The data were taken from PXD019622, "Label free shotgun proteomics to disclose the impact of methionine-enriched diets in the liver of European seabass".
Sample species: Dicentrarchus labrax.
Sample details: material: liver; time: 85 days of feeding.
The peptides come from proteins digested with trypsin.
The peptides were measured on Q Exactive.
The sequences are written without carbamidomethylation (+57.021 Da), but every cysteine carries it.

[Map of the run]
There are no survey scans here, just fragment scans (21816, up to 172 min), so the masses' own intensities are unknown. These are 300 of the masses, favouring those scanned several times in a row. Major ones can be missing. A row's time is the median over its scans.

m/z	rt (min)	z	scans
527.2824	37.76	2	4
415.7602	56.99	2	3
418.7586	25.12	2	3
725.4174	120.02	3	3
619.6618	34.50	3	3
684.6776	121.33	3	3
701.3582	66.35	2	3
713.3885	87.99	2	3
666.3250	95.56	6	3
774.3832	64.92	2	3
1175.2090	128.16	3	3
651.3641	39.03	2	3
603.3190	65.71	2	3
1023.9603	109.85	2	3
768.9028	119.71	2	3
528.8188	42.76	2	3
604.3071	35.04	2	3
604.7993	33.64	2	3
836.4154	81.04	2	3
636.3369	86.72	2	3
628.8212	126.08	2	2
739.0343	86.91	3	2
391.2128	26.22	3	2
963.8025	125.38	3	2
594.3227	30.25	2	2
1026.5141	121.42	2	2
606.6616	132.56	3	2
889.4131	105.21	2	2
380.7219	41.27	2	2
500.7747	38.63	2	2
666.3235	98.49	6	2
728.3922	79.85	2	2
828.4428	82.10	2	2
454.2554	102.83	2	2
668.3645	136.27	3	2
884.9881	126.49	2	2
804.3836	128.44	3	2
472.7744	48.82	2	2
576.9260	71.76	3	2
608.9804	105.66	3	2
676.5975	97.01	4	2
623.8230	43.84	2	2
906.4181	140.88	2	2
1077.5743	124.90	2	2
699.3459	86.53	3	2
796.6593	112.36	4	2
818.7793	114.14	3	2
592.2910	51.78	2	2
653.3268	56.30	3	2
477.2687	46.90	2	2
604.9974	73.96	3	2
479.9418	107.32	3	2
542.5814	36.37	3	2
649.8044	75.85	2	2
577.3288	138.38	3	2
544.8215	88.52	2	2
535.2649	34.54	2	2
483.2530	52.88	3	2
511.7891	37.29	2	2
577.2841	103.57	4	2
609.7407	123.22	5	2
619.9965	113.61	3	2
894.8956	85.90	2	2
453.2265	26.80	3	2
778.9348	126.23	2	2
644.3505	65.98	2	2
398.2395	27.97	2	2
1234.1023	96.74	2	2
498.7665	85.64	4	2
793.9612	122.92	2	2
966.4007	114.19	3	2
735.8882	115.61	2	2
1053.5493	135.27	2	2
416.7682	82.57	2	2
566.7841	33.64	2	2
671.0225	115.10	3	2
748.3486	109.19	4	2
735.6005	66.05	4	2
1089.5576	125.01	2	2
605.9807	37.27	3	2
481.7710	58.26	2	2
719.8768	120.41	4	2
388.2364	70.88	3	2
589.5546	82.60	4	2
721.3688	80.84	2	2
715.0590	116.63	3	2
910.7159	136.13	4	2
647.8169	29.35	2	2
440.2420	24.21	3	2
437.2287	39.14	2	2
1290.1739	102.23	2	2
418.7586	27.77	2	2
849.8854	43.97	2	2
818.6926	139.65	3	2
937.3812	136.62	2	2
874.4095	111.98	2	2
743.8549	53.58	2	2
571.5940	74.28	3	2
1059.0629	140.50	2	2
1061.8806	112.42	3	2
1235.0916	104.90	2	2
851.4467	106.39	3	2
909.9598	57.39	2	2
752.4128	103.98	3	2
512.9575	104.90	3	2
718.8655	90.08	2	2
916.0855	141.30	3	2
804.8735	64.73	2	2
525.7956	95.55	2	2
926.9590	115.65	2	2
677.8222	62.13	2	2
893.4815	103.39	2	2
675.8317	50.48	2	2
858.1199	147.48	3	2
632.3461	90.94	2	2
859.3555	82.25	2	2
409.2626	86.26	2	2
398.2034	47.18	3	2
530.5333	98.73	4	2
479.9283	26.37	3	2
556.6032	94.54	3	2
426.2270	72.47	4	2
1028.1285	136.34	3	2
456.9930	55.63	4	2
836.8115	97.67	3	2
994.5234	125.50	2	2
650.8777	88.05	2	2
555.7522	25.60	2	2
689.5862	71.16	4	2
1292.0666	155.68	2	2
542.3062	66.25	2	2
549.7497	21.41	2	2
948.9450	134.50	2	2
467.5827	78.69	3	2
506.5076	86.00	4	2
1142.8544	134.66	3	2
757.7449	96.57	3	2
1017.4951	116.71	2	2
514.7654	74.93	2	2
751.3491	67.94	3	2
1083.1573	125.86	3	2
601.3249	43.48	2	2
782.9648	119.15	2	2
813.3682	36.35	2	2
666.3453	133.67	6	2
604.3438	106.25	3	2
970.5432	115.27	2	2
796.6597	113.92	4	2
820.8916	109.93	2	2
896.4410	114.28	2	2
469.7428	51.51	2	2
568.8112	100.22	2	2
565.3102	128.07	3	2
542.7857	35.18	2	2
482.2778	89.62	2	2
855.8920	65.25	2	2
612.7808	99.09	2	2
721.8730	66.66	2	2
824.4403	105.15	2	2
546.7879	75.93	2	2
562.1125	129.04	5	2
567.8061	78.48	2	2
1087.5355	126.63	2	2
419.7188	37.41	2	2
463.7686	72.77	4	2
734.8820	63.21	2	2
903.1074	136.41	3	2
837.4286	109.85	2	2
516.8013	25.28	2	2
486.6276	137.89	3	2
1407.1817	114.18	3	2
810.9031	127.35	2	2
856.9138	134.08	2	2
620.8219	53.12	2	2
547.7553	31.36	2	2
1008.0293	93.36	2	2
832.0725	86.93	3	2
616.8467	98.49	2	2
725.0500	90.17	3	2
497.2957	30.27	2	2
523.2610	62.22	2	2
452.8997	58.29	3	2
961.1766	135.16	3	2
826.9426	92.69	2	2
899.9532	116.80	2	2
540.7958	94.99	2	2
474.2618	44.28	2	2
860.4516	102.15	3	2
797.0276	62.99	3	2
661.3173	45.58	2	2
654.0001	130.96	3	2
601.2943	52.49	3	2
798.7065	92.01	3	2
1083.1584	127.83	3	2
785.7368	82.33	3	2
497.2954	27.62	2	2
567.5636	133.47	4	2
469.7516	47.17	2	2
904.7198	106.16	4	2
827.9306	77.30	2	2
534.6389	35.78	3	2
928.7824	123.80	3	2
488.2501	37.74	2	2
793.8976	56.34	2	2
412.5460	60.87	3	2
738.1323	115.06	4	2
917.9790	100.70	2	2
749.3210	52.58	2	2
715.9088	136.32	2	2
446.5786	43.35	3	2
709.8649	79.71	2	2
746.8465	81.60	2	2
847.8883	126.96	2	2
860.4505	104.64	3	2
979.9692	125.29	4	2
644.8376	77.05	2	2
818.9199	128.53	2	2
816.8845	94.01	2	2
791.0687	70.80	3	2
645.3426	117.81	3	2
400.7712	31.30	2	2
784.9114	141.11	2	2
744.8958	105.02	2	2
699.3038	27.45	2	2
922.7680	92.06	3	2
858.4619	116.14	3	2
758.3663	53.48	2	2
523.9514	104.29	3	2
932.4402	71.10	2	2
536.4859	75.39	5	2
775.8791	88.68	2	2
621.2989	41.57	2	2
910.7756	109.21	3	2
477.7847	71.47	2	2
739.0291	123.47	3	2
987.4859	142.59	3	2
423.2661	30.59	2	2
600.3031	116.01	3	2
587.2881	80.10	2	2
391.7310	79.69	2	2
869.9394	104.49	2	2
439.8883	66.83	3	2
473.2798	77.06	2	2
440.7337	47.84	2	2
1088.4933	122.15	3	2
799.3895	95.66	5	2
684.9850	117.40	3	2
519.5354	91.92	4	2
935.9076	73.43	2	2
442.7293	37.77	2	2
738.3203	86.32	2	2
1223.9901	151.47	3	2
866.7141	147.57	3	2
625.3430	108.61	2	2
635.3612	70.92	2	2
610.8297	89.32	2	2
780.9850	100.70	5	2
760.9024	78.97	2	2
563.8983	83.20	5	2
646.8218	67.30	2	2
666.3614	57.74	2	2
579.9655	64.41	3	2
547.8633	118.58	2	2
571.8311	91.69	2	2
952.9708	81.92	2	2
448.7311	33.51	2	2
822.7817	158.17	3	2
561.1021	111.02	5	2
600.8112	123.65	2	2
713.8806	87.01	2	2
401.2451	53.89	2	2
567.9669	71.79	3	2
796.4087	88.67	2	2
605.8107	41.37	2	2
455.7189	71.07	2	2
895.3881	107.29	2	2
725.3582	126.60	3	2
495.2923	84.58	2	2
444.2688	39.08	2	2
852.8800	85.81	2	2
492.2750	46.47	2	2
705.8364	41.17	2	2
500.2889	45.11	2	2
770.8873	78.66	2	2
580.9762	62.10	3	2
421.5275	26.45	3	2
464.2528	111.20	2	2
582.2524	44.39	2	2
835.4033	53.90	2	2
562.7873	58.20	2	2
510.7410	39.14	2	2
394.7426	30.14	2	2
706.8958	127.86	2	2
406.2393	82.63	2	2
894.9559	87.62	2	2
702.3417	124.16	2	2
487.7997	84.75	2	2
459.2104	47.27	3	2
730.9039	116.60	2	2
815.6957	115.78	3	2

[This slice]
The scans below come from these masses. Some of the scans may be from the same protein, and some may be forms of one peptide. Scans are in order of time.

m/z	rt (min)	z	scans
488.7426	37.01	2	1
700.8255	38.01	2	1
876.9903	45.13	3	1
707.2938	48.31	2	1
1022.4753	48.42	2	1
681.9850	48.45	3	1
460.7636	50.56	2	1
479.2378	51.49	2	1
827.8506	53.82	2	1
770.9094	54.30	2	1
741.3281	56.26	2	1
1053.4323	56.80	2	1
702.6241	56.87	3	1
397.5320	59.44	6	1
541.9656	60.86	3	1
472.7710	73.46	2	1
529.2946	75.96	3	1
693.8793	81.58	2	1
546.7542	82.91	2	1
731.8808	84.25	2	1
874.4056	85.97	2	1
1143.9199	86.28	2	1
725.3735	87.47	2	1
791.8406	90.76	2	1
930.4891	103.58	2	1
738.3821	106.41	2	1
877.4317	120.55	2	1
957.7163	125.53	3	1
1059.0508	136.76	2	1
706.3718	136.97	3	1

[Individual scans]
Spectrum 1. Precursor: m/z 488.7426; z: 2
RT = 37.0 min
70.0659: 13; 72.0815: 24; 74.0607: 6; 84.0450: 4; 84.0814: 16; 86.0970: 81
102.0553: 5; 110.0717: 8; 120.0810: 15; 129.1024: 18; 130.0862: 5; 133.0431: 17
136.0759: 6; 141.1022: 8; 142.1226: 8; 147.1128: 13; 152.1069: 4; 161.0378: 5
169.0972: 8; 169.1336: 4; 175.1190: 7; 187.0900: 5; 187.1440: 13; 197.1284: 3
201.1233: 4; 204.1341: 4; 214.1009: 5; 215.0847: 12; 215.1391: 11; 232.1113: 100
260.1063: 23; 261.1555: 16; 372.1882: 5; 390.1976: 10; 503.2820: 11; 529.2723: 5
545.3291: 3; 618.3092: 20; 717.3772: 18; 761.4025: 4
Peak identities: none
Match: no confident match

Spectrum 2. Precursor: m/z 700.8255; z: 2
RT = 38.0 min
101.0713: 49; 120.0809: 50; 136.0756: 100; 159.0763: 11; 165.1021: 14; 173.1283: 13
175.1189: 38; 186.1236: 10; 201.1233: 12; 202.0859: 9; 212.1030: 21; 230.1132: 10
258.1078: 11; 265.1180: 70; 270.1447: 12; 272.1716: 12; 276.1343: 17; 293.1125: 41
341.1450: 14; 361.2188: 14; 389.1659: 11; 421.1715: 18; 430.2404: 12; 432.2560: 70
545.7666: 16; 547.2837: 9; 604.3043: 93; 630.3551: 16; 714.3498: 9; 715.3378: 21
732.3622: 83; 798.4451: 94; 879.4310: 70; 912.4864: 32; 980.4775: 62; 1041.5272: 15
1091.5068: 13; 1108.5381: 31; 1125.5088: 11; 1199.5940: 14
Peak identities: 101.0713: imm Q, 120.0809: imm F, 136.0756: imm Y, 159.0763: internal AS, 175.1189: y1, 212.1030: internal QT-H2O, 230.1132: internal QT, 258.1078: internal EQ, 265.1180: a2, 276.1343: internal FQ, 293.1125: b2, 361.2188: y3, 421.1715: b3, 432.2560: y4, 545.7666: y10-H2O^2+, 547.2837: y5, 604.3043: y6, 714.3498: y7-H2O, 715.3378: y7-NH3, 732.3622: y7, 879.4310: y8, 980.4775: y9, 1091.5068: y10-NH3, 1108.5381: y10
Match: YEQTFQGDASVR
Confidence: confident
Protein: Low density lipoprotein receptor-related protein 1Ab (LOC127376798, A0A8C4EJQ8)

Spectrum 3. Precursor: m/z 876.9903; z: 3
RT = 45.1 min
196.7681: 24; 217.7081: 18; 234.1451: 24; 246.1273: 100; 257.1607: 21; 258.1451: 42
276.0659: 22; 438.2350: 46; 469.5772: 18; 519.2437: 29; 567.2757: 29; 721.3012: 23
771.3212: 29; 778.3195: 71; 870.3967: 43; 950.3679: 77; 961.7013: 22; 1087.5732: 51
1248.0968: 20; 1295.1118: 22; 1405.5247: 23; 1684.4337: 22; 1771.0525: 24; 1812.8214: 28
Peak identities: 246.1273: a2, 257.1607: y2-H2O, 258.1451: y2-NH3, 276.0659: internal CD, 519.2437: y4, 721.3012: y6, 771.3212: b6, 778.3195: y7, 870.3967: b7, 950.3679: y9
Match: CISSHWVCDGSDDCGDGSDEDQK
Confidence: probable
Protein: Low density lipoprotein receptor-related protein 1Ab (LOC127376798, A0A8C4EJQ8)

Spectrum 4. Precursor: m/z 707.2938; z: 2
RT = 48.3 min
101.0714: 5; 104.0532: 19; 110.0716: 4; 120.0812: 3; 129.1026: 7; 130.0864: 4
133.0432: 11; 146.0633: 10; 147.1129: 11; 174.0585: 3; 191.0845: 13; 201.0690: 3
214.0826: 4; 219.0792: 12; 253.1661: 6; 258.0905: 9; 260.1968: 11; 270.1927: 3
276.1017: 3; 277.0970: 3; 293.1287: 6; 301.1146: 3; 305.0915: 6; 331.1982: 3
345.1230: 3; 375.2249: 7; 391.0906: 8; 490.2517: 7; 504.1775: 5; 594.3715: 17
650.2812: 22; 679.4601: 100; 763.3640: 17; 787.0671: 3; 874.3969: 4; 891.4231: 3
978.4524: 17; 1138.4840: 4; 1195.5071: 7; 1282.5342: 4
Peak identities: 101.0714: imm Q, 104.0532: imm M, 129.1026: y1-H2O, 130.0864: y1-NH3, 133.0432: imm C(cam), 147.1129: y1, 191.0845: a2, 201.0690: b2-H2O, 219.0792: b2, 258.0905: b3-H2O, 260.1968: y2, 276.1017: b3, 305.0915: internal SGC, 375.2249: y3, 391.0906: internal CDD, 490.2517: y4, 504.1775: internal LCDD, 650.2812: y5, 763.3640: y6, 874.3969: y7-NH3, 891.4231: y7, 978.4524: y8, 1138.4840: y9, 1195.5071: y10, 1282.5342: y11
Match: MSGCSQLCDDLK
Confidence: confident
Protein: Low density lipoprotein receptor-related protein 1Ab (LOC127376798, A0A8C4EJQ8)

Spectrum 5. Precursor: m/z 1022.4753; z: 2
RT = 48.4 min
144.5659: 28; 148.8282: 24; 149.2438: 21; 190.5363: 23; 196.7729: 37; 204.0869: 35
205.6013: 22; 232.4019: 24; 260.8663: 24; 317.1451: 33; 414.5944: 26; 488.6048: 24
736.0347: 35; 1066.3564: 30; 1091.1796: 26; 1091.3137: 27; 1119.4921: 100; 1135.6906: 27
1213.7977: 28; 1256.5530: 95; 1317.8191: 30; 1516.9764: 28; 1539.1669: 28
Peak identities: 317.1451: b4, 1119.4921: y11, 1256.5530: y12
Match: SSAAVQMLHGGGSQWNSGNR
Confidence: possible
Protein: Carnitine O-acetyltransferase a (A0A8C4F0H7), if the peptide is right

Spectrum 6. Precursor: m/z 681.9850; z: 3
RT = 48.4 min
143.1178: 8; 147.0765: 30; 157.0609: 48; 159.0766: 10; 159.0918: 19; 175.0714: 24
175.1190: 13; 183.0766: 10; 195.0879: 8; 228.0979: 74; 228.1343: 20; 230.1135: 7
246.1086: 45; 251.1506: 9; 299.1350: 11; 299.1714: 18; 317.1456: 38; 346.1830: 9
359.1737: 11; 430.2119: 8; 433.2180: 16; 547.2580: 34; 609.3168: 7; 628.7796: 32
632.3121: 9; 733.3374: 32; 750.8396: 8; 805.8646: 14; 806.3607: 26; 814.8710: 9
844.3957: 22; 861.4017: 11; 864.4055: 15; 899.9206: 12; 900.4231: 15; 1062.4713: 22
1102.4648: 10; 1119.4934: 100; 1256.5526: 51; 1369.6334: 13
Peak identities: 147.0765: a2, 157.0609: b2-H2O, 159.0766: internal SA, 159.0918: imm W, 175.0714: b2, 175.1190: y1, 195.0879: internal HG, 228.0979: b3-H2O, 228.1343: internal VQ, 230.1135: internal SAA, 246.1086: b3, 251.1506: internal LH, 299.1350: b4-H2O, 299.1714: internal AVQ, 317.1456: b4, 346.1830: y3, 359.1737: internal VQM, 430.2119: internal AVQM, 433.2180: y4, 547.2580: y5, 628.7796: y12^2+, 733.3374: y6, 750.8396: y14^2+, 805.8646: y15-H2O^2+, 806.3607: y15-H2O^2+ isotope, 814.8710: y15^2+, 861.4017: y7, 864.4055: y16^2+, 899.9206: y17^2+, 900.4231: y17^2+ isotope, 1062.4713: y10, 1102.4648: y11-NH3, 1119.4934: y11, 1256.5526: y12, 1369.6334: y13
Match: SSAAVQMLHGGGSQWNSGNR
Confidence: confident
Protein: Carnitine O-acetyltransferase a (A0A8C4F0H7)

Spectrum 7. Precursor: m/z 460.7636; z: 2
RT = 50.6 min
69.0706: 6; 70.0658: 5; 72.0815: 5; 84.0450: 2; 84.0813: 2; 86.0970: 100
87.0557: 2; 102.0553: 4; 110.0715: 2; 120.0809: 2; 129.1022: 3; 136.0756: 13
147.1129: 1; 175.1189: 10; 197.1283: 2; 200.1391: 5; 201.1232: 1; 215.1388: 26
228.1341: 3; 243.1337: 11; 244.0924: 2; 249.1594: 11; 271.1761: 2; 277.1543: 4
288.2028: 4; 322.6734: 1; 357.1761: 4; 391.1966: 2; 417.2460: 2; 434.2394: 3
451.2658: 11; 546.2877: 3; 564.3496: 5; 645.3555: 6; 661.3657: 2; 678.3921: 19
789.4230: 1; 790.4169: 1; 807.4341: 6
Peak identities: 84.0450: imm E-H2O, 86.0970: imm L/I, 87.0557: imm N, 102.0553: imm E, 136.0756: imm Y, 175.1189: y1, 215.1388: a2, 243.1337: b2, 244.0924: internal EN, 249.1594: internal YI-CO, 271.1761: y2-NH3, 277.1543: internal YI, 288.2028: y2, 357.1761: b3, 391.1966: internal NYI, 564.3496: y4, 661.3657: y5-NH3, 678.3921: y5, 789.4230: y6-H2O, 807.4341: y6
Match: IENYILR
Confidence: unlikely
Other possibilities: EINYILR (unlikely)
Two adjacent residues could be the other way round.

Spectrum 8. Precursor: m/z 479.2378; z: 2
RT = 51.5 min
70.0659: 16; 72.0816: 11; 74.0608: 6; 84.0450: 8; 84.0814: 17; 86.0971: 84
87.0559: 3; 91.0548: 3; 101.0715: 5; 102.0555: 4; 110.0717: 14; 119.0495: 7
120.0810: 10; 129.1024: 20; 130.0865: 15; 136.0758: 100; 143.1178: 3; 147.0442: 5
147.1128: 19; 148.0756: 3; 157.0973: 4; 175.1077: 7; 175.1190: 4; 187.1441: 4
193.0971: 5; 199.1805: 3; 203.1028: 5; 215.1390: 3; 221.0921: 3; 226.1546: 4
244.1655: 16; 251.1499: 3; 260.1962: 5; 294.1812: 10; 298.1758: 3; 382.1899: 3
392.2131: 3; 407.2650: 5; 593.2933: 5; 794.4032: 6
Peak identities: 74.0608: imm T, 84.0814: imm K-NH3, 86.0971: imm L/I, 87.0559: imm N, 120.0810: imm F, 129.1024: y1-H2O, 130.0865: y1-NH3, 136.0758: imm Y, 147.1128: y1, 187.1441: internal TL-CO, 193.0971: a2, 215.1390: internal TL, 221.0921: b2, 294.1812: y2, 407.2650: y3, 794.4032: y7
Match: YGDNTLFK
Confidence: confident
Protein: Fibronectin (fn1b, A0A8C4HY70)

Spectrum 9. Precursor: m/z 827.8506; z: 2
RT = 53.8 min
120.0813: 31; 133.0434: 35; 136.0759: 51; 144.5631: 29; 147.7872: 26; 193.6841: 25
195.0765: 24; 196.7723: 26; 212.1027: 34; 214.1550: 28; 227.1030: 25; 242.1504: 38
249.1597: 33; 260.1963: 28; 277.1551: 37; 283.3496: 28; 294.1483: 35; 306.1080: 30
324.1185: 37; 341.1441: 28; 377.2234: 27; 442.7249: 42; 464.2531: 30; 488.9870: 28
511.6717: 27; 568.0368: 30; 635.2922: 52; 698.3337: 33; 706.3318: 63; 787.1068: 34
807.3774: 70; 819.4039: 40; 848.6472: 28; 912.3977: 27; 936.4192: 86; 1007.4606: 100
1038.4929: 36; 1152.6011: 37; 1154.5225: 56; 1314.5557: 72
Peak identities: 120.0813: imm F, 133.0434: imm C(cam), 195.0765: b2-NH3, 212.1027: b2, 227.1030: internal PE, 324.1185: b3-NH3, 341.1441: b3, 635.2922: y5, 706.3318: y6, 807.3774: y7, 936.4192: y8, 1007.4606: y9, 1154.5225: y10, 1314.5557: y11
Match: NPECFAETASNCVR
Confidence: confident
Protein: E3 ubiquitin-protein ligase HUWE1 (huwe1, A0A8C4I1S7)

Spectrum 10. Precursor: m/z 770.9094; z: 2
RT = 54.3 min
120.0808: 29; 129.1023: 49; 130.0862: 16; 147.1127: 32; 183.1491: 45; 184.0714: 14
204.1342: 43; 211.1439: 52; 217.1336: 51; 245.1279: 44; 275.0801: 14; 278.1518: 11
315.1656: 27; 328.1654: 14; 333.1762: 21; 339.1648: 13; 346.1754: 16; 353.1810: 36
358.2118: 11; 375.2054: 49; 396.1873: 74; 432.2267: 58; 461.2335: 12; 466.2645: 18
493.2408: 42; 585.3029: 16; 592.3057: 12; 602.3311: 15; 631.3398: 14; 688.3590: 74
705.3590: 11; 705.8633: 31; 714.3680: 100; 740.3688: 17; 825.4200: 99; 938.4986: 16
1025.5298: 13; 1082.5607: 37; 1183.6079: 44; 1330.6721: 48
Peak identities: 120.0808: imm F, 129.1023: y1-H2O, 130.0862: y1-NH3, 147.1127: y1, 183.1491: a2, 204.1342: y2, 211.1439: b2, 217.1336: internal PF-CO, 245.1279: internal PF, 315.1656: y3-H2O, 328.1654: internal PFT-H2O, 333.1762: y3, 346.1754: internal PFT, 358.2118: b3, 461.2335: y4, 585.3029: b6-H2O, 592.3057: y12^2+, 631.3398: y6, 688.3590: y7, 705.3590: y14-H2O^2+, 714.3680: y14^2+, 825.4200: y8, 938.4986: y9, 1025.5298: y10, 1082.5607: y11, 1183.6079: y12, 1330.6721: y13
Match: IPFTGSIHGGLQEGK
Confidence: confident
Protein: Galectin (LOC127362363, A0A8C4DDN3)

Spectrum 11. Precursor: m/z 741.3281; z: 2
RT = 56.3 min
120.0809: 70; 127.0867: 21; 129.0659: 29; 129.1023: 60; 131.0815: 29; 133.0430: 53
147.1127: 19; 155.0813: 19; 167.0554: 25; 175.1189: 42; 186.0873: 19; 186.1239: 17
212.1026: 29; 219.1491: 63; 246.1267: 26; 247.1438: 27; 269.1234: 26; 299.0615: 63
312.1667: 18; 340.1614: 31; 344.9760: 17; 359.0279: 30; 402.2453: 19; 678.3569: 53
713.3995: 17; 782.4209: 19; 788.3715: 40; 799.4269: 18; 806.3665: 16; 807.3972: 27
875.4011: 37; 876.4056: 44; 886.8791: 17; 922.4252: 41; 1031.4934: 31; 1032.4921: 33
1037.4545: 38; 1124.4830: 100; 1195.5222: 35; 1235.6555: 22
Peak identities: 120.0809: imm F, 129.0659: b2, 175.1189: y1, 186.0873: b3, 269.1234: b4-H2O, 340.1614: b5-H2O, 402.2453: y3, 678.3569: y5, 807.3972: y6, 922.4252: y7, 1037.4545: y8, 1124.4830: y9, 1195.5222: y10
Match: GAGTASDDEFENLR
Confidence: confident
Protein: E3 ubiquitin-protein ligase HUWE1 (huwe1, A0A8C4I1S7)

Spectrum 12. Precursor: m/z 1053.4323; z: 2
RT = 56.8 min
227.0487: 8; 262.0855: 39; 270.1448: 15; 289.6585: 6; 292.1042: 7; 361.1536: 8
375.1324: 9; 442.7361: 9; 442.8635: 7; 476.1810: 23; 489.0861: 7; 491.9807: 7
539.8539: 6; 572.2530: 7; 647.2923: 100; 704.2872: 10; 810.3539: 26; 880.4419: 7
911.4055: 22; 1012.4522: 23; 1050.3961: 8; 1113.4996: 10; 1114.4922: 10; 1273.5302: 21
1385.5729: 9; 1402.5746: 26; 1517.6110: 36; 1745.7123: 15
Peak identities: 262.0855: b2, 361.1536: b3, 375.1324: internal CVD, 476.1810: b4, 647.2923: y5, 704.2872: b6, 810.3539: y6, 911.4055: y7, 1012.4522: y8, 1113.4996: y9, 1273.5302: y10, 1402.5746: y11, 1517.6110: y12, 1745.7123: y14
Match: TCVDIDECTTTYPCSQR
Confidence: confident
Protein: Low density lipoprotein receptor-related protein 1Ab (LOC127376798, A0A8C4EJQ8)

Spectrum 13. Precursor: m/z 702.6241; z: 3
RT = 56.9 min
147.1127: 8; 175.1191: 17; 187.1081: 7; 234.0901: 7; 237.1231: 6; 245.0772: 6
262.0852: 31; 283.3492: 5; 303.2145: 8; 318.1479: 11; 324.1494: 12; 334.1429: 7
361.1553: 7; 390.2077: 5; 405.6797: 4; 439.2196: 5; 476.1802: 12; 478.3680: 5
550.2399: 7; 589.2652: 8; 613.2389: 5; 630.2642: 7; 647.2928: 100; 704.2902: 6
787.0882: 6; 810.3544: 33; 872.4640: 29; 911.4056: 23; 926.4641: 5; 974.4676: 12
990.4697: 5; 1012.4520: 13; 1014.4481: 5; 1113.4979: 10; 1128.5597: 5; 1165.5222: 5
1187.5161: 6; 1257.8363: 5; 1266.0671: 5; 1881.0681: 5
Same neutral mass as scan 12, at another charge and at about the same time. Shared peaks include that scan's b3, b4, b6, y5, y6, y7, y8 and y9.
Peak identities: 175.1191: y1, 234.0901: a2, 245.0772: internal DE, 262.0852: b2, 324.1494: y5^2+, 361.1553: b3, 390.2077: y3, 405.6797: y6^2+, 476.1802: b4, 550.2399: y4, 589.2652: b5, 630.2642: y5-NH3, 647.2928: y5, 704.2902: b6, 810.3544: y6, 911.4056: y7, 1012.4520: y8, 1113.4979: y9
Match: TCVDIDECTTTYPCSQR
Confidence: confident
Protein: Low density lipoprotein receptor-related protein 1Ab (LOC127376798, A0A8C4EJQ8)

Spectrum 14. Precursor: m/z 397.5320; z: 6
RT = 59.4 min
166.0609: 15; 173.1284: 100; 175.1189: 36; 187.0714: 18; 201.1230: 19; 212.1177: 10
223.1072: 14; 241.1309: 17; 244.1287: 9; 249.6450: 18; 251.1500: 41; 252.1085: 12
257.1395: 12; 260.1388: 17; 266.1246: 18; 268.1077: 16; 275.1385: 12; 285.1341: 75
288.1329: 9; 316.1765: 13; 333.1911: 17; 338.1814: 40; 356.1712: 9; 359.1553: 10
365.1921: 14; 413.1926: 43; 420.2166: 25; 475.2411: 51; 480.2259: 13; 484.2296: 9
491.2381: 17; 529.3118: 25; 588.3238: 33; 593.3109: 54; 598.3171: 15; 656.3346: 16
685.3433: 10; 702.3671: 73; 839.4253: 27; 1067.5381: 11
Peak identities: 175.1189: y1, 338.1814: y2, 356.1712: b3, 359.1553: internal DKD, 365.1921: internal IHN, 413.1926: internal FHQ, 420.2166: y6^2+, 475.2411: y3, 484.2296: b4, 588.3238: y4, 598.3171: y9^2+, 685.3433: y5-NH3, 702.3671: y5, 839.4253: y6, 1067.5381: y8
Match: AFHQIGETWDKDIHNIHYR
Confidence: confident
Protein: Fibronectin (fn1b, A0A8C4HY70)

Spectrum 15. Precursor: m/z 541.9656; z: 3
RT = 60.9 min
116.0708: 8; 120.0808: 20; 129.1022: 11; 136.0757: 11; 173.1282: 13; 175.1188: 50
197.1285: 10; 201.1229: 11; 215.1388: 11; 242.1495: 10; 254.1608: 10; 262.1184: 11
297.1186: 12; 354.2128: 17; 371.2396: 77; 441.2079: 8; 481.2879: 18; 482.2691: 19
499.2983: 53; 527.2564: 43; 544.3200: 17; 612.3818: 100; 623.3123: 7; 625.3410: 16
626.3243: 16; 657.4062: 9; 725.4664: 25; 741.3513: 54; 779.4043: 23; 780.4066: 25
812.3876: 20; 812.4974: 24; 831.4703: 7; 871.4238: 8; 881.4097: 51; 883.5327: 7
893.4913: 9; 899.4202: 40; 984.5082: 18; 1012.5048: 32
Peak identities: 173.1282: internal SL-CO, 175.1188: y1, 197.1285: internal PV, 201.1229: internal SL, 242.1495: internal LQ, 254.1608: b2, 354.2128: y3-NH3, 371.2396: y3, 441.2079: b9-H2O^2+, 481.2879: y4-H2O, 482.2691: y4-NH3, 499.2983: y4, 527.2564: b5, 612.3818: y5, 626.3243: b6, 725.4664: y6, 741.3513: b7, 812.3876: b8, 812.4974: y7, 871.4238: a9, 881.4097: b9-H2O, 883.5327: y8, 899.4202: b9, 984.5082: a10, 1012.5048: b10
Match: RPGTDVDASLLQPVR
Confidence: confident
Protein: Fibronectin (fn1b, A0A8C4HY70)

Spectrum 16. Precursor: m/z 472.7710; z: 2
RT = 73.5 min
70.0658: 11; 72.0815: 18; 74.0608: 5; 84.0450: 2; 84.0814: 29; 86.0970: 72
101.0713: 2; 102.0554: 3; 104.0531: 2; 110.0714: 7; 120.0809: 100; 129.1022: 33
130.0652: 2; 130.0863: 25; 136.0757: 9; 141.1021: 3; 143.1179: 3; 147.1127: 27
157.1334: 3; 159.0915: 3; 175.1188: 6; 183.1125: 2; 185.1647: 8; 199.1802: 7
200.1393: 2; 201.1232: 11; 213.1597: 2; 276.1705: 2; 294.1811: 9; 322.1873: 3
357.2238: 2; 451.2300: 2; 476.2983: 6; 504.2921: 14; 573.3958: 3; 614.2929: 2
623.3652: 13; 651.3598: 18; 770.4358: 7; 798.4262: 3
Peak identities: 84.0814: imm K-NH3, 86.0970: imm L/I, 120.0809: imm F, 129.1022: y1-H2O, 130.0863: y1-NH3, 147.1127: y1, 183.1125: internal LS-H2O, 201.1232: internal LS, 276.1705: y2-H2O, 294.1811: y2, 357.2238: b3, 476.2983: a4, 504.2921: b4, 623.3652: a5, 651.3598: b5, 770.4358: a6, 798.4262: b6
Match: RLSFFFK
Confidence: possible
Protein: All-trans-retinol 13,14-reductase (retsat.2, A0A8C4HDT6), if the peptide is right

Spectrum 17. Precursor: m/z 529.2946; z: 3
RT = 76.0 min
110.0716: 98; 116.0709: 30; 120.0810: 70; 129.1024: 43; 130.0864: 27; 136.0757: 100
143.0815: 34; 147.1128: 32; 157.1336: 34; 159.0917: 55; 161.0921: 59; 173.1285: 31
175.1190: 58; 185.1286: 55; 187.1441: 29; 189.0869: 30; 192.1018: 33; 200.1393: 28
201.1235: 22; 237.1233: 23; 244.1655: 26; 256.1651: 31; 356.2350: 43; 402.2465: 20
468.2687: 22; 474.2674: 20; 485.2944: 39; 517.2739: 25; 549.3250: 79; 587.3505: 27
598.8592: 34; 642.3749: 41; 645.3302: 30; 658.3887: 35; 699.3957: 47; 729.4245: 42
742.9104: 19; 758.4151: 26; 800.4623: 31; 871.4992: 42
Peak identities: 161.0921: a2, 175.1190: y1, 189.0869: b2, 356.2350: y6^2+, 468.2687: y4-NH3, 485.2944: y4, 549.3250: y10^2+, 598.8592: y11^2+, 642.3749: y12^2+, 699.3957: y13^2+, 742.9104: y14^2+
Match: TSNSVTIGDLLPGRR
Confidence: confident
Protein: Fibronectin (fn1b, A0A8C4HY70)

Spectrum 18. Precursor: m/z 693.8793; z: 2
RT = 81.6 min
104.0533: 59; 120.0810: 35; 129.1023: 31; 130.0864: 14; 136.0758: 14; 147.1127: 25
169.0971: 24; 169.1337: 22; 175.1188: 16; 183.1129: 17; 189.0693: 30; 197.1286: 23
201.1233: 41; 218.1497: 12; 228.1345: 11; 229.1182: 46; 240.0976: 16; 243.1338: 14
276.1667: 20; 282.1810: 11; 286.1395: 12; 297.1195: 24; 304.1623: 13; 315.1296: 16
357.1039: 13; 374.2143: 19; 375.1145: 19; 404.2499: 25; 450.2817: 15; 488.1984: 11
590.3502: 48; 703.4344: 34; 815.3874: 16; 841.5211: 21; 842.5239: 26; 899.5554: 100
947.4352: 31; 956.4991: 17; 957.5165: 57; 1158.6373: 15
Peak identities: 129.1023: y1-H2O, 130.0864: y1-NH3, 147.1127: y1, 201.1233: a2, 229.1182: b2, 286.1395: b3, 375.1145: internal DGSD, 404.2499: y4, 450.2817: y9^2+, 488.1984: b5, 590.3502: y6, 703.4344: y7, 899.5554: y9, 1158.6373: y12
Match: LDGSDPVISVSGIK
Confidence: confident
Protein: Low density lipoprotein receptor-related protein 1Ab (LOC127376798, A0A8C4EJQ8)

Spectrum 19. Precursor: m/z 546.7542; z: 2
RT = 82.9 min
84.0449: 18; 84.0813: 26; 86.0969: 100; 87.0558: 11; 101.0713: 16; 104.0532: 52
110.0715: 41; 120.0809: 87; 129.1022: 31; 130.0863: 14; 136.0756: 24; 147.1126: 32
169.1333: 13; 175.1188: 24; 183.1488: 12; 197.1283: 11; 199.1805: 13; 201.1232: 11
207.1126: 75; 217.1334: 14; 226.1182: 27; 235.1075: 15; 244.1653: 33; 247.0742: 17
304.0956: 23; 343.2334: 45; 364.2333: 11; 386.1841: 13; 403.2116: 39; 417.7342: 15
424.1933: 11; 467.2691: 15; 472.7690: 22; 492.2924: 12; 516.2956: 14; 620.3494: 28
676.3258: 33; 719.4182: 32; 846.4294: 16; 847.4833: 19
Peak identities: 86.0969: imm L/I, 104.0532: imm M, 175.1188: y1, 247.0742: b2, 304.0956: b3, 386.1841: y3-NH3, 403.2116: y3, 516.2956: y4, 676.3258: y5, 846.4294: y7
Match: MDGLCIPMR
Confidence: confident
Protein: Low density lipoprotein receptor-related protein 1Ab (LOC127376798, A0A8C4EJQ8)

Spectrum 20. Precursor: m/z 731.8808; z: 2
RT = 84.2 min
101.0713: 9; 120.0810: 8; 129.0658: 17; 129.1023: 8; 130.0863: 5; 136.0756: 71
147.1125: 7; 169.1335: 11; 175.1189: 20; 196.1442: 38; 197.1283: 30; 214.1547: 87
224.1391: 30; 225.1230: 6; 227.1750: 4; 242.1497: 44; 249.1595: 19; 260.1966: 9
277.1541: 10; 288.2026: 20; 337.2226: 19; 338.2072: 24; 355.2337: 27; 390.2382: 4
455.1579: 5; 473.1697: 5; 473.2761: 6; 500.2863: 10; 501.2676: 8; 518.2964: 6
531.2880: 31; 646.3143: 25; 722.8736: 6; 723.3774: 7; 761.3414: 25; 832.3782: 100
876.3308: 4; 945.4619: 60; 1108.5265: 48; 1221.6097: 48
Peak identities: 101.0713: a1, 136.0756: imm Y, 175.1189: y1, 214.1547: a2, 224.1391: b2-H2O, 225.1230: b2-NH3, 227.1750: internal IL, 242.1497: b2, 249.1595: internal LY-CO, 277.1541: internal LY, 288.2026: y2, 337.2226: b3-H2O, 338.2072: b3-NH3, 355.2337: b3, 390.2382: internal ILY, 500.2863: b4-H2O, 501.2676: b4-NH3, 518.2964: b4, 531.2880: y4, 646.3143: y5, 722.8736: parent-H2O^2+, 723.3774: parent-H2O^2+ isotope, 761.3414: y6, 832.3782: y7, 945.4619: y8, 1108.5265: y9, 1221.6097: y10
Match: QILYIADDNEIR
Confidence: confident
Protein: Low density lipoprotein receptor-related protein 1Ab (LOC127376798, A0A8C4EJQ8)

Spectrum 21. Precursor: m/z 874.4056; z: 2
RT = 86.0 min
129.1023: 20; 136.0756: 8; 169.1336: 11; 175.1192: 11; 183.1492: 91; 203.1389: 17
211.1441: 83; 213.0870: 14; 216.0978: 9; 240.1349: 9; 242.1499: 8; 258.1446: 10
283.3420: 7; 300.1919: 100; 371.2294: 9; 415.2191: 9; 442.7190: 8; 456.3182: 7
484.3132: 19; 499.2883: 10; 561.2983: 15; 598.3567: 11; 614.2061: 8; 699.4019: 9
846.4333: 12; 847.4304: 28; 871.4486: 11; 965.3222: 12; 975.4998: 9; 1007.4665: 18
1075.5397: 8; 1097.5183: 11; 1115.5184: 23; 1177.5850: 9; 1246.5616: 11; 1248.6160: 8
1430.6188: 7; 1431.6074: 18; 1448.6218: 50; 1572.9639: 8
Peak identities: 183.1492: internal PL-CO, 203.1389: y2, 211.1441: internal PL, 213.0870: internal DP, 216.0978: internal SQ, 240.1349: b2-H2O, 258.1446: b2, 300.1919: y3, 371.2294: b3, 415.2191: y4, 456.3182: a4, 484.3132: b4, 699.4019: b6, 871.4486: b8, 1097.5183: b10-H2O, 1115.5184: b10, 1246.5616: b11, 1430.6188: b13-H2O, 1448.6218: b13
Match: KELLSQGDEDMSDPLA
Confidence: confident
Protein: Low density lipoprotein receptor-related protein 1Ab (LOC127376798, A0A8C4EJQ8)

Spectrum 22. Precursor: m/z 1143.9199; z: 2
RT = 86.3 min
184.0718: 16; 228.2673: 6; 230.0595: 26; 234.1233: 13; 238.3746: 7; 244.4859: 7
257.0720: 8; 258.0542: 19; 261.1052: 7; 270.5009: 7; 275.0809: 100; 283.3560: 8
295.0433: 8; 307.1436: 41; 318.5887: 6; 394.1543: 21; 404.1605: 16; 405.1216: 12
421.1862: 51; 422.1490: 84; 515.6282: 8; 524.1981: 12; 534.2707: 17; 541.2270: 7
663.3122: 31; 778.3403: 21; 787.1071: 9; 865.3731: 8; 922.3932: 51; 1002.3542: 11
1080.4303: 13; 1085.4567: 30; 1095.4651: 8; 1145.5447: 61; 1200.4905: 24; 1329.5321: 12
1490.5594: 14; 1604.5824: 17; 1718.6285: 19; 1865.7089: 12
Peak identities: 257.0720: b2-H2O, 258.0542: b2-NH3, 275.0809: b2, 307.1436: y2, 394.1543: a3, 404.1605: y3-NH3, 405.1216: b3-NH3, 421.1862: y3, 422.1490: b3, 534.2707: y4, 663.3122: y5, 778.3403: y6, 865.3731: y7, 922.3932: y8, 1085.4567: y9, 1200.4905: y10, 1329.5321: y11, 1604.5824: y13, 1718.6285: y14, 1865.7089: y15
Match: CNFFNDCEDYGSDEINCK
Confidence: confident
Protein: Low density lipoprotein receptor-related protein 1Ab (LOC127376798, A0A8C4EJQ8)

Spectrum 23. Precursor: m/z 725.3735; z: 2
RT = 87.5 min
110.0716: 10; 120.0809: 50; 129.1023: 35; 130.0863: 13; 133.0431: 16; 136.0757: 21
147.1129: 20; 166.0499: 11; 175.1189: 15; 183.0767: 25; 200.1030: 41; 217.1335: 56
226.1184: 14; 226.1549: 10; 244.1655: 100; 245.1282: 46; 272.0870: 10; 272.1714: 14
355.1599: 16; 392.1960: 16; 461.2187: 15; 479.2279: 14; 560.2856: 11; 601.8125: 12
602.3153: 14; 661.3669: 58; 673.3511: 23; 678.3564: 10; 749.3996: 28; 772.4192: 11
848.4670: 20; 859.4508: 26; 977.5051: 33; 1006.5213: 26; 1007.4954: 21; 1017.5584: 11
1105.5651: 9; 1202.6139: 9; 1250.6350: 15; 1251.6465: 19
Peak identities: 120.0809: imm F, 129.1023: y1-H2O, 130.0863: y1-NH3, 147.1129: y1, 183.0767: b2-NH3, 200.1030: b2, 226.1549: y2-H2O, 244.1655: y2, 392.1960: internal PFF, 479.2279: internal PFFS, 673.3511: y7, 772.4192: y8, 859.4508: y9, 1006.5213: y10, 1250.6350: y12, 1251.6465: y12 isotope
Match: AQPFFSVGVSADPK
Confidence: confident
Protein: endothelin-converting enzyme 1 (ece2b, A0A8P4KJM0)

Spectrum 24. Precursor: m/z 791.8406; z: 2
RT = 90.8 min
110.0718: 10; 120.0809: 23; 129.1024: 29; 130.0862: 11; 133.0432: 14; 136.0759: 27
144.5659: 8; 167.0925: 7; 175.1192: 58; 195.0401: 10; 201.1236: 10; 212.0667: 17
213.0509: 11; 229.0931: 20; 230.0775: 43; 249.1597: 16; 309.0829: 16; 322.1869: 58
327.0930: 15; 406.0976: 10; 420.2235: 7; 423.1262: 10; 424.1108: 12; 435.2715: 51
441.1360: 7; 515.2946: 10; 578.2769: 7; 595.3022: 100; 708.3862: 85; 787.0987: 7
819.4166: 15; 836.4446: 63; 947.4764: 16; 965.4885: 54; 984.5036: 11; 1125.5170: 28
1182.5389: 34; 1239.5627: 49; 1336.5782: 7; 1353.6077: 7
Peak identities: 120.0809: imm F, 133.0432: imm C(cam), 175.1192: y1, 212.0667: b2-H2O, 213.0509: b2-NH3, 229.0931: internal NN, 230.0775: b2, 322.1869: y2, 327.0930: b3-NH3, 435.2715: y3, 441.1360: b5-NH3, 578.2769: y4-NH3, 595.3022: y4, 708.3862: y5, 819.4166: y6-NH3, 836.4446: y6, 947.4764: y7-H2O, 965.4885: y7, 1125.5170: y8, 1182.5389: y9, 1239.5627: y10, 1336.5782: y11-NH3, 1353.6077: y11
Match: DNNGGCEQLCLFR
Confidence: confident
Protein: Low density lipoprotein receptor-related protein 1Ab (LOC127376798, A0A8C4EJQ8)

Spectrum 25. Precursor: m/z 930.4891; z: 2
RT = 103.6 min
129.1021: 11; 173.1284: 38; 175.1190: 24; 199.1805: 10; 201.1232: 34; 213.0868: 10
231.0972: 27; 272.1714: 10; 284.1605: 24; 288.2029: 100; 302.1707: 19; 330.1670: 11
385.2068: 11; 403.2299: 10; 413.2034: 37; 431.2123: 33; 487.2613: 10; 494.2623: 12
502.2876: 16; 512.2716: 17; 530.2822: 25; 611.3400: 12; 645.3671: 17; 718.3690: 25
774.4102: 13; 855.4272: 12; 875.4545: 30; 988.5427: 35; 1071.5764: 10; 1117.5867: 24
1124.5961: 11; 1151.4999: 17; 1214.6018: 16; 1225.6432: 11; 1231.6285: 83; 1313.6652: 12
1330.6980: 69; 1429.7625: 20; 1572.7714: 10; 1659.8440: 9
Peak identities: 173.1284: a2, 175.1190: y1, 201.1232: b2, 213.0868: internal TE-H2O, 231.0972: internal TE, 284.1605: b3-H2O, 288.2029: y2, 302.1707: b3, 330.1670: internal TEV, 403.2299: y3, 413.2034: b4-H2O, 431.2123: b4, 502.2876: a5, 512.2716: b5-H2O, 530.2822: b5, 611.3400: b6-H2O, 645.3671: y5, 774.4102: y6, 875.4545: y7, 988.5427: y8, 1117.5867: y9, 1214.6018: y10-NH3, 1231.6285: y10, 1313.6652: y11-NH3, 1330.6980: y11, 1429.7625: y12, 1572.7714: b14, 1659.8440: y14
Match: SLTEVVNELTENKDLR
Confidence: confident
Protein: All-trans-retinol 13,14-reductase (retsat.2, A0A8C4HDT6)

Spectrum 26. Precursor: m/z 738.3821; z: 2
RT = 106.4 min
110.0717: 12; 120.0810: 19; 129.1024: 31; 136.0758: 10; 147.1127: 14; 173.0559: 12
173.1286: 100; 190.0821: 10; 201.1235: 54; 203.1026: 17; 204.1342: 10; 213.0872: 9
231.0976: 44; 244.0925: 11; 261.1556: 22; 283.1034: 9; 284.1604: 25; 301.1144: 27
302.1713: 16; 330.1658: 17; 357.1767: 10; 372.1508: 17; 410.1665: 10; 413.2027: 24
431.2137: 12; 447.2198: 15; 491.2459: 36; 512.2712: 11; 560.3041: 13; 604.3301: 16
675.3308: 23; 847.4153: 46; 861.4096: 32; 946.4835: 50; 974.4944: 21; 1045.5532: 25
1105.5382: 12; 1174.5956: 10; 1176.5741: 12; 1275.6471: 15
Compared with scan 25, this peptide measures about 384.21 Da lighter. The peaks in common include that scan's b2, b3 and b4. Moved by the same mass: that scan's y5 to 261.1556 (y2 here), y7 to 491.2459 (y4 here), y8 to 604.3301 (y5 here), y10 to 847.4153 (y7 here), y11 to 946.4835 (y8 here).
Peak identities: 129.1024: y1-H2O, 147.1127: y1, 173.1286: a2, 201.1235: b2, 203.1026: internal TE-CO, 213.0872: internal TE-H2O, 231.0976: internal TE, 244.0925: internal NE, 261.1556: y2, 284.1604: b3-H2O, 302.1713: b3, 330.1658: internal TEV, 357.1767: internal NEL, 413.2027: b4-H2O, 431.2137: b4, 491.2459: y4, 512.2712: b5-H2O, 604.3301: y5, 847.4153: y7, 946.4835: y8, 1045.5532: y9, 1174.5956: y10, 1275.6471: y11
Match: SLTEVVNELTENK
Confidence: confident
Protein: All-trans-retinol 13,14-reductase (retsat.2, A0A8C4HDT6)
Probable co-eluting peptide: DGQAMLWDLNEGK, 2+, precursor 738.84. Ions: 173.0559: b2, 204.1342: y2, 301.1144: b3, 372.1508: b4, 447.2198: y4, 560.3041: y5, 675.3308: y6, 861.4096: y7, 974.4944: y8, 1105.5382: y9, 1176.5741: y10

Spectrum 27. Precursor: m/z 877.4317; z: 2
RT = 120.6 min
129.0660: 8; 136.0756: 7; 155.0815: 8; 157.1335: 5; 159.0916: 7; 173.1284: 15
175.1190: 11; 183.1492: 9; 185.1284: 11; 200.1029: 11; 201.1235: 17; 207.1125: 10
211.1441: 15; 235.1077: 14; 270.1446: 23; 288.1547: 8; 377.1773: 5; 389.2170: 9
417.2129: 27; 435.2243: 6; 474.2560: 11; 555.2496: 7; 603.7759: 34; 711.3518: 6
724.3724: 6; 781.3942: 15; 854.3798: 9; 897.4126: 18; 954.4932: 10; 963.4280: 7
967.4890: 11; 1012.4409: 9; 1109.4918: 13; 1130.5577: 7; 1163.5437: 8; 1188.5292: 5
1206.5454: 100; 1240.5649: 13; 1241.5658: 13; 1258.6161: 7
Peak identities: 136.0756: imm Y, 173.1284: a2, 175.1190: y1, 183.1492: internal IP-CO, 201.1235: b2, 207.1125: internal SF-CO, 211.1441: internal IP, 235.1077: internal SF, 270.1446: b3-H2O, 288.1547: b3, 417.2129: b4-H2O, 435.2243: b4, 555.2496: y9^2+, 603.7759: y10^2+, 711.3518: y5, 897.4126: y7, 1012.4409: y8, 1109.4918: y9, 1188.5292: y10-H2O
Match: SISFIPPDGEYELMR
Confidence: probable
Protein: MHD domain-containing protein (LOC127373233, A0A8C4EFJ3)

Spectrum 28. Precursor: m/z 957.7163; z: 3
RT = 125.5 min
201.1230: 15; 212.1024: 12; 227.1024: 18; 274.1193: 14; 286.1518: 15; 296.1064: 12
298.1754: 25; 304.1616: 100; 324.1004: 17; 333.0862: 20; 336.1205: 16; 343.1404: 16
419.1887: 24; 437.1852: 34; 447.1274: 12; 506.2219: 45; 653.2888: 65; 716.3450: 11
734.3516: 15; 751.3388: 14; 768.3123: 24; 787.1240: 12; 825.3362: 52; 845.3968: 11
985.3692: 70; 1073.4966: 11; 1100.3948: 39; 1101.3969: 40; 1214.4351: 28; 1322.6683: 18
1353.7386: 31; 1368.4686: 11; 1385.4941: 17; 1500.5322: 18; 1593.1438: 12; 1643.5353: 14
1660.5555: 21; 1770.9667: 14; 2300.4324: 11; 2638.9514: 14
Peak identities: 201.1230: internal LS, 274.1193: internal SW, 286.1518: y2-H2O, 296.1064: internal CY-CO, 298.1754: b3-H2O, 304.1616: y2, 324.1004: internal CY, 333.0862: internal CDG, 419.1887: y3, 437.1852: internal LCY, 447.1274: internal CDGN, 506.2219: y4, 653.2888: y5, 734.3516: b6-H2O, 768.3123: y6, 825.3362: y7, 985.3692: y8, 1100.3948: y9, 1101.3969: y9 isotope, 1214.4351: y10, 1368.4686: y12-NH3, 1385.4941: y12, 1500.5322: y13, 1643.5353: y14-NH3, 1660.5555: y14
Match: TTLCYLSSWVCDGNNDCGDFSDER
Confidence: confident
Protein: Low density lipoprotein receptor-related protein 1Ab (LOC127376798, A0A8C4EJQ8)

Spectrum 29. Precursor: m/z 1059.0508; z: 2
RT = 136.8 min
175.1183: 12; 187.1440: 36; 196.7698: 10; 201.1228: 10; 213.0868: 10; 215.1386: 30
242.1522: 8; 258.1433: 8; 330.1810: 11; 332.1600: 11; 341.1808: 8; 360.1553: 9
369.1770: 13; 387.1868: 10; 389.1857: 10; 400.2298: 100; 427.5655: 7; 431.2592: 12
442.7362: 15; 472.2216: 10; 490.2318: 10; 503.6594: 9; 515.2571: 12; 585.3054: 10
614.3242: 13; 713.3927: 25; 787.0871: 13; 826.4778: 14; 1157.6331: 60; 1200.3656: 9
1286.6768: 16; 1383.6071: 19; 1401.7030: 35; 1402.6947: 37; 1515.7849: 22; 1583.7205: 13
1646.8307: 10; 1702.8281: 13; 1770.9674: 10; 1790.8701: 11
Peak identities: 175.1183: y1, 187.1440: a2, 201.1228: internal IS, 213.0868: internal DP, 215.1386: b2, 258.1433: internal ISG, 332.1600: internal PYA, 360.1553: internal MID, 389.1857: internal ISGM, 400.2298: y3, 515.2571: y4, 585.3054: b6-H2O, 614.3242: y5, 713.3927: y6, 826.4778: y7, 1157.6331: y10, 1286.6768: y11, 1401.7030: y12, 1402.6947: y12 isotope
Match: TLISGMIDEPYAIVVDPQR
Confidence: confident
Protein: Low density lipoprotein receptor-related protein 1Ab (LOC127376798, A0A8C4EJQ8)

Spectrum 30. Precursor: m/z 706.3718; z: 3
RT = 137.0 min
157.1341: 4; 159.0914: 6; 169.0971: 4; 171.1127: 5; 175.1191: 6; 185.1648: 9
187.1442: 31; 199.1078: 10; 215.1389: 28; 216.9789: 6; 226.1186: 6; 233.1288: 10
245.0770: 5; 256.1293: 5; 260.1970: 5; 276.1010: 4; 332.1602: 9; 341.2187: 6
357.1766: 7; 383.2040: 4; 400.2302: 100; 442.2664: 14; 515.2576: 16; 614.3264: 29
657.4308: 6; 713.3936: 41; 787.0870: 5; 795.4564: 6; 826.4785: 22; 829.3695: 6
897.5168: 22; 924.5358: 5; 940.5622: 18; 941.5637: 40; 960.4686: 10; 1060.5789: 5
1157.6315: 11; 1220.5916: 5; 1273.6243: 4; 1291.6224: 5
The same neutral mass as scan 29, in a different charge state and at about the same time. The peaks in common include scan 29's b2, y1, y3, y4, y5, y6, y7 and y10.
Peak identities: 175.1191: y1, 187.1442: a2, 215.1389: b2, 226.1186: internal PQ, 245.0770: internal DE, 276.1010: internal SGM, 332.1602: internal PYA, 383.2040: y3-NH3, 400.2302: y3, 515.2576: y4, 614.3264: y5, 713.3936: y6, 826.4785: y7, 897.5168: y8, 960.4686: b9, 1060.5789: y9, 1157.6315: y10, 1220.5916: b11, 1273.6243: b12-H2O, 1291.6224: b12
Match: TLISGMIDEPYAIVVDPQR
Confidence: confident
Protein: Low density lipoprotein receptor-related protein 1Ab (LOC127376798, A0A8C4EJQ8)

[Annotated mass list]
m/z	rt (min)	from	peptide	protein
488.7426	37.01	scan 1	unassigned	-
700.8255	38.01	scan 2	YEQTFQGDASVR	Low density lipoprotein receptor-related protein 1Ab (A0A8C4EJQ8)
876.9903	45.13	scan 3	CISSHWVCDGSDDCGDGSDEDQK	Low density lipoprotein receptor-related protein 1Ab (A0A8C4EJQ8)
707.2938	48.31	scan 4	MSGCSQLCDDLK	Low density lipoprotein receptor-related protein 1Ab (A0A8C4EJQ8)
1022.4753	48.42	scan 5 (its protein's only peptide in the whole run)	SSAAVQMLHGGGSQWNSGNR (uncertain)	Carnitine O-acetyltransferase a (A0A8C4F0H7), if the peptide is right (rests on one peptide)
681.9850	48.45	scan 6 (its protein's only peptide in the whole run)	SSAAVQMLHGGGSQWNSGNR	Carnitine O-acetyltransferase a (A0A8C4F0H7) (rests on one peptide)
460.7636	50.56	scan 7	IENYILR (only a guess)	-
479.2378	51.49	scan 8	YGDNTLFK	fn1b
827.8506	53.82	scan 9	NPECFAETASNCVR	huwe1
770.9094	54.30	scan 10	IPFTGSIHGGLQEGK	Galectin (A0A8C4DDN3)
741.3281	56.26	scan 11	GAGTASDDEFENLR	huwe1
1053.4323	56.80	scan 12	TCVDIDECTTTYPCSQR	Low density lipoprotein receptor-related protein 1Ab (A0A8C4EJQ8)
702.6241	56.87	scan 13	TCVDIDECTTTYPCSQR	Low density lipoprotein receptor-related protein 1Ab (A0A8C4EJQ8)
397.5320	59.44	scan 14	AFHQIGETWDKDIHNIHYR	fn1b
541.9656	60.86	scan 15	RPGTDVDASLLQPVR	fn1b
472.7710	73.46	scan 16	RLSFFFK (uncertain)	retsat.2, if the peptide is right
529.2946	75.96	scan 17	TSNSVTIGDLLPGRR	fn1b
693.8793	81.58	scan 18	LDGSDPVISVSGIK	Low density lipoprotein receptor-related protein 1Ab (A0A8C4EJQ8)
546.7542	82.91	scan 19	MDGLCIPMR	Low density lipoprotein receptor-related protein 1Ab (A0A8C4EJQ8)
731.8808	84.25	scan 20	QILYIADDNEIR	Low density lipoprotein receptor-related protein 1Ab (A0A8C4EJQ8)
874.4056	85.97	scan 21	KELLSQGDEDMSDPLA	Low density lipoprotein receptor-related protein 1Ab (A0A8C4EJQ8)
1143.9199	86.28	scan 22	CNFFNDCEDYGSDEINCK	Low density lipoprotein receptor-related protein 1Ab (A0A8C4EJQ8)
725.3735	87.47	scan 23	AQPFFSVGVSADPK	ece2b
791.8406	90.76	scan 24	DNNGGCEQLCLFR	Low density lipoprotein receptor-related protein 1Ab (A0A8C4EJQ8)
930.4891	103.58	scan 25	SLTEVVNELTENKDLR	retsat.2
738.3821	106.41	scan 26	SLTEVVNELTENK	retsat.2
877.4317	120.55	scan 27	SISFIPPDGEYELMR	MHD domain-containing protein (A0A8C4EFJ3)
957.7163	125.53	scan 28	TTLCYLSSWVCDGNNDCGDFSDER	Low density lipoprotein receptor-related protein 1Ab (A0A8C4EJQ8)
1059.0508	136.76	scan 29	TLISGMIDEPYAIVVDPQR	Low density lipoprotein receptor-related protein 1Ab (A0A8C4EJQ8)
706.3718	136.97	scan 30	TLISGMIDEPYAIVVDPQR	Low density lipoprotein receptor-related protein 1Ab (A0A8C4EJQ8)

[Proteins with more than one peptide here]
- Scans 2, 3, 4, 12, 13, 18, 19, 20, 21, 22, 24, 28, 29 and 30: 12 peptides of Low density lipoprotein receptor-related protein 1Ab (LOC127376798, A0A8C4EJQ8). These scans cover residues 1073-1081, 2160-2172, 2661-2684, 2744-2766, 2948-2959, 2978-2994, 3760-3777, 3871-3882, 3893-3904, 4000-4018, 4080-4093 and 4551-4566 of its 4566 residues.
- Scans 8, 14, 15 and 17: 4 peptides of Fibronectin (fn1b, A0A8C4HY70). These scans cover residues 560-578, 759-773 and 2321-2343 of its 2368 residues.
- Scans 9 and 11: 2 peptides of E3 ubiquitin-protein ligase HUWE1 (huwe1, A0A8C4I1S7). These scans cover residues 1967-1980 and 1988-2001 of its 4576 residues.
- Scans 25 and 26: 2 peptides of All-trans-retinol 13,14-reductase (retsat.2, A0A8C4HDT6). These scans cover residues 201-216 of its 574 residues. Scan 16 may belong here too.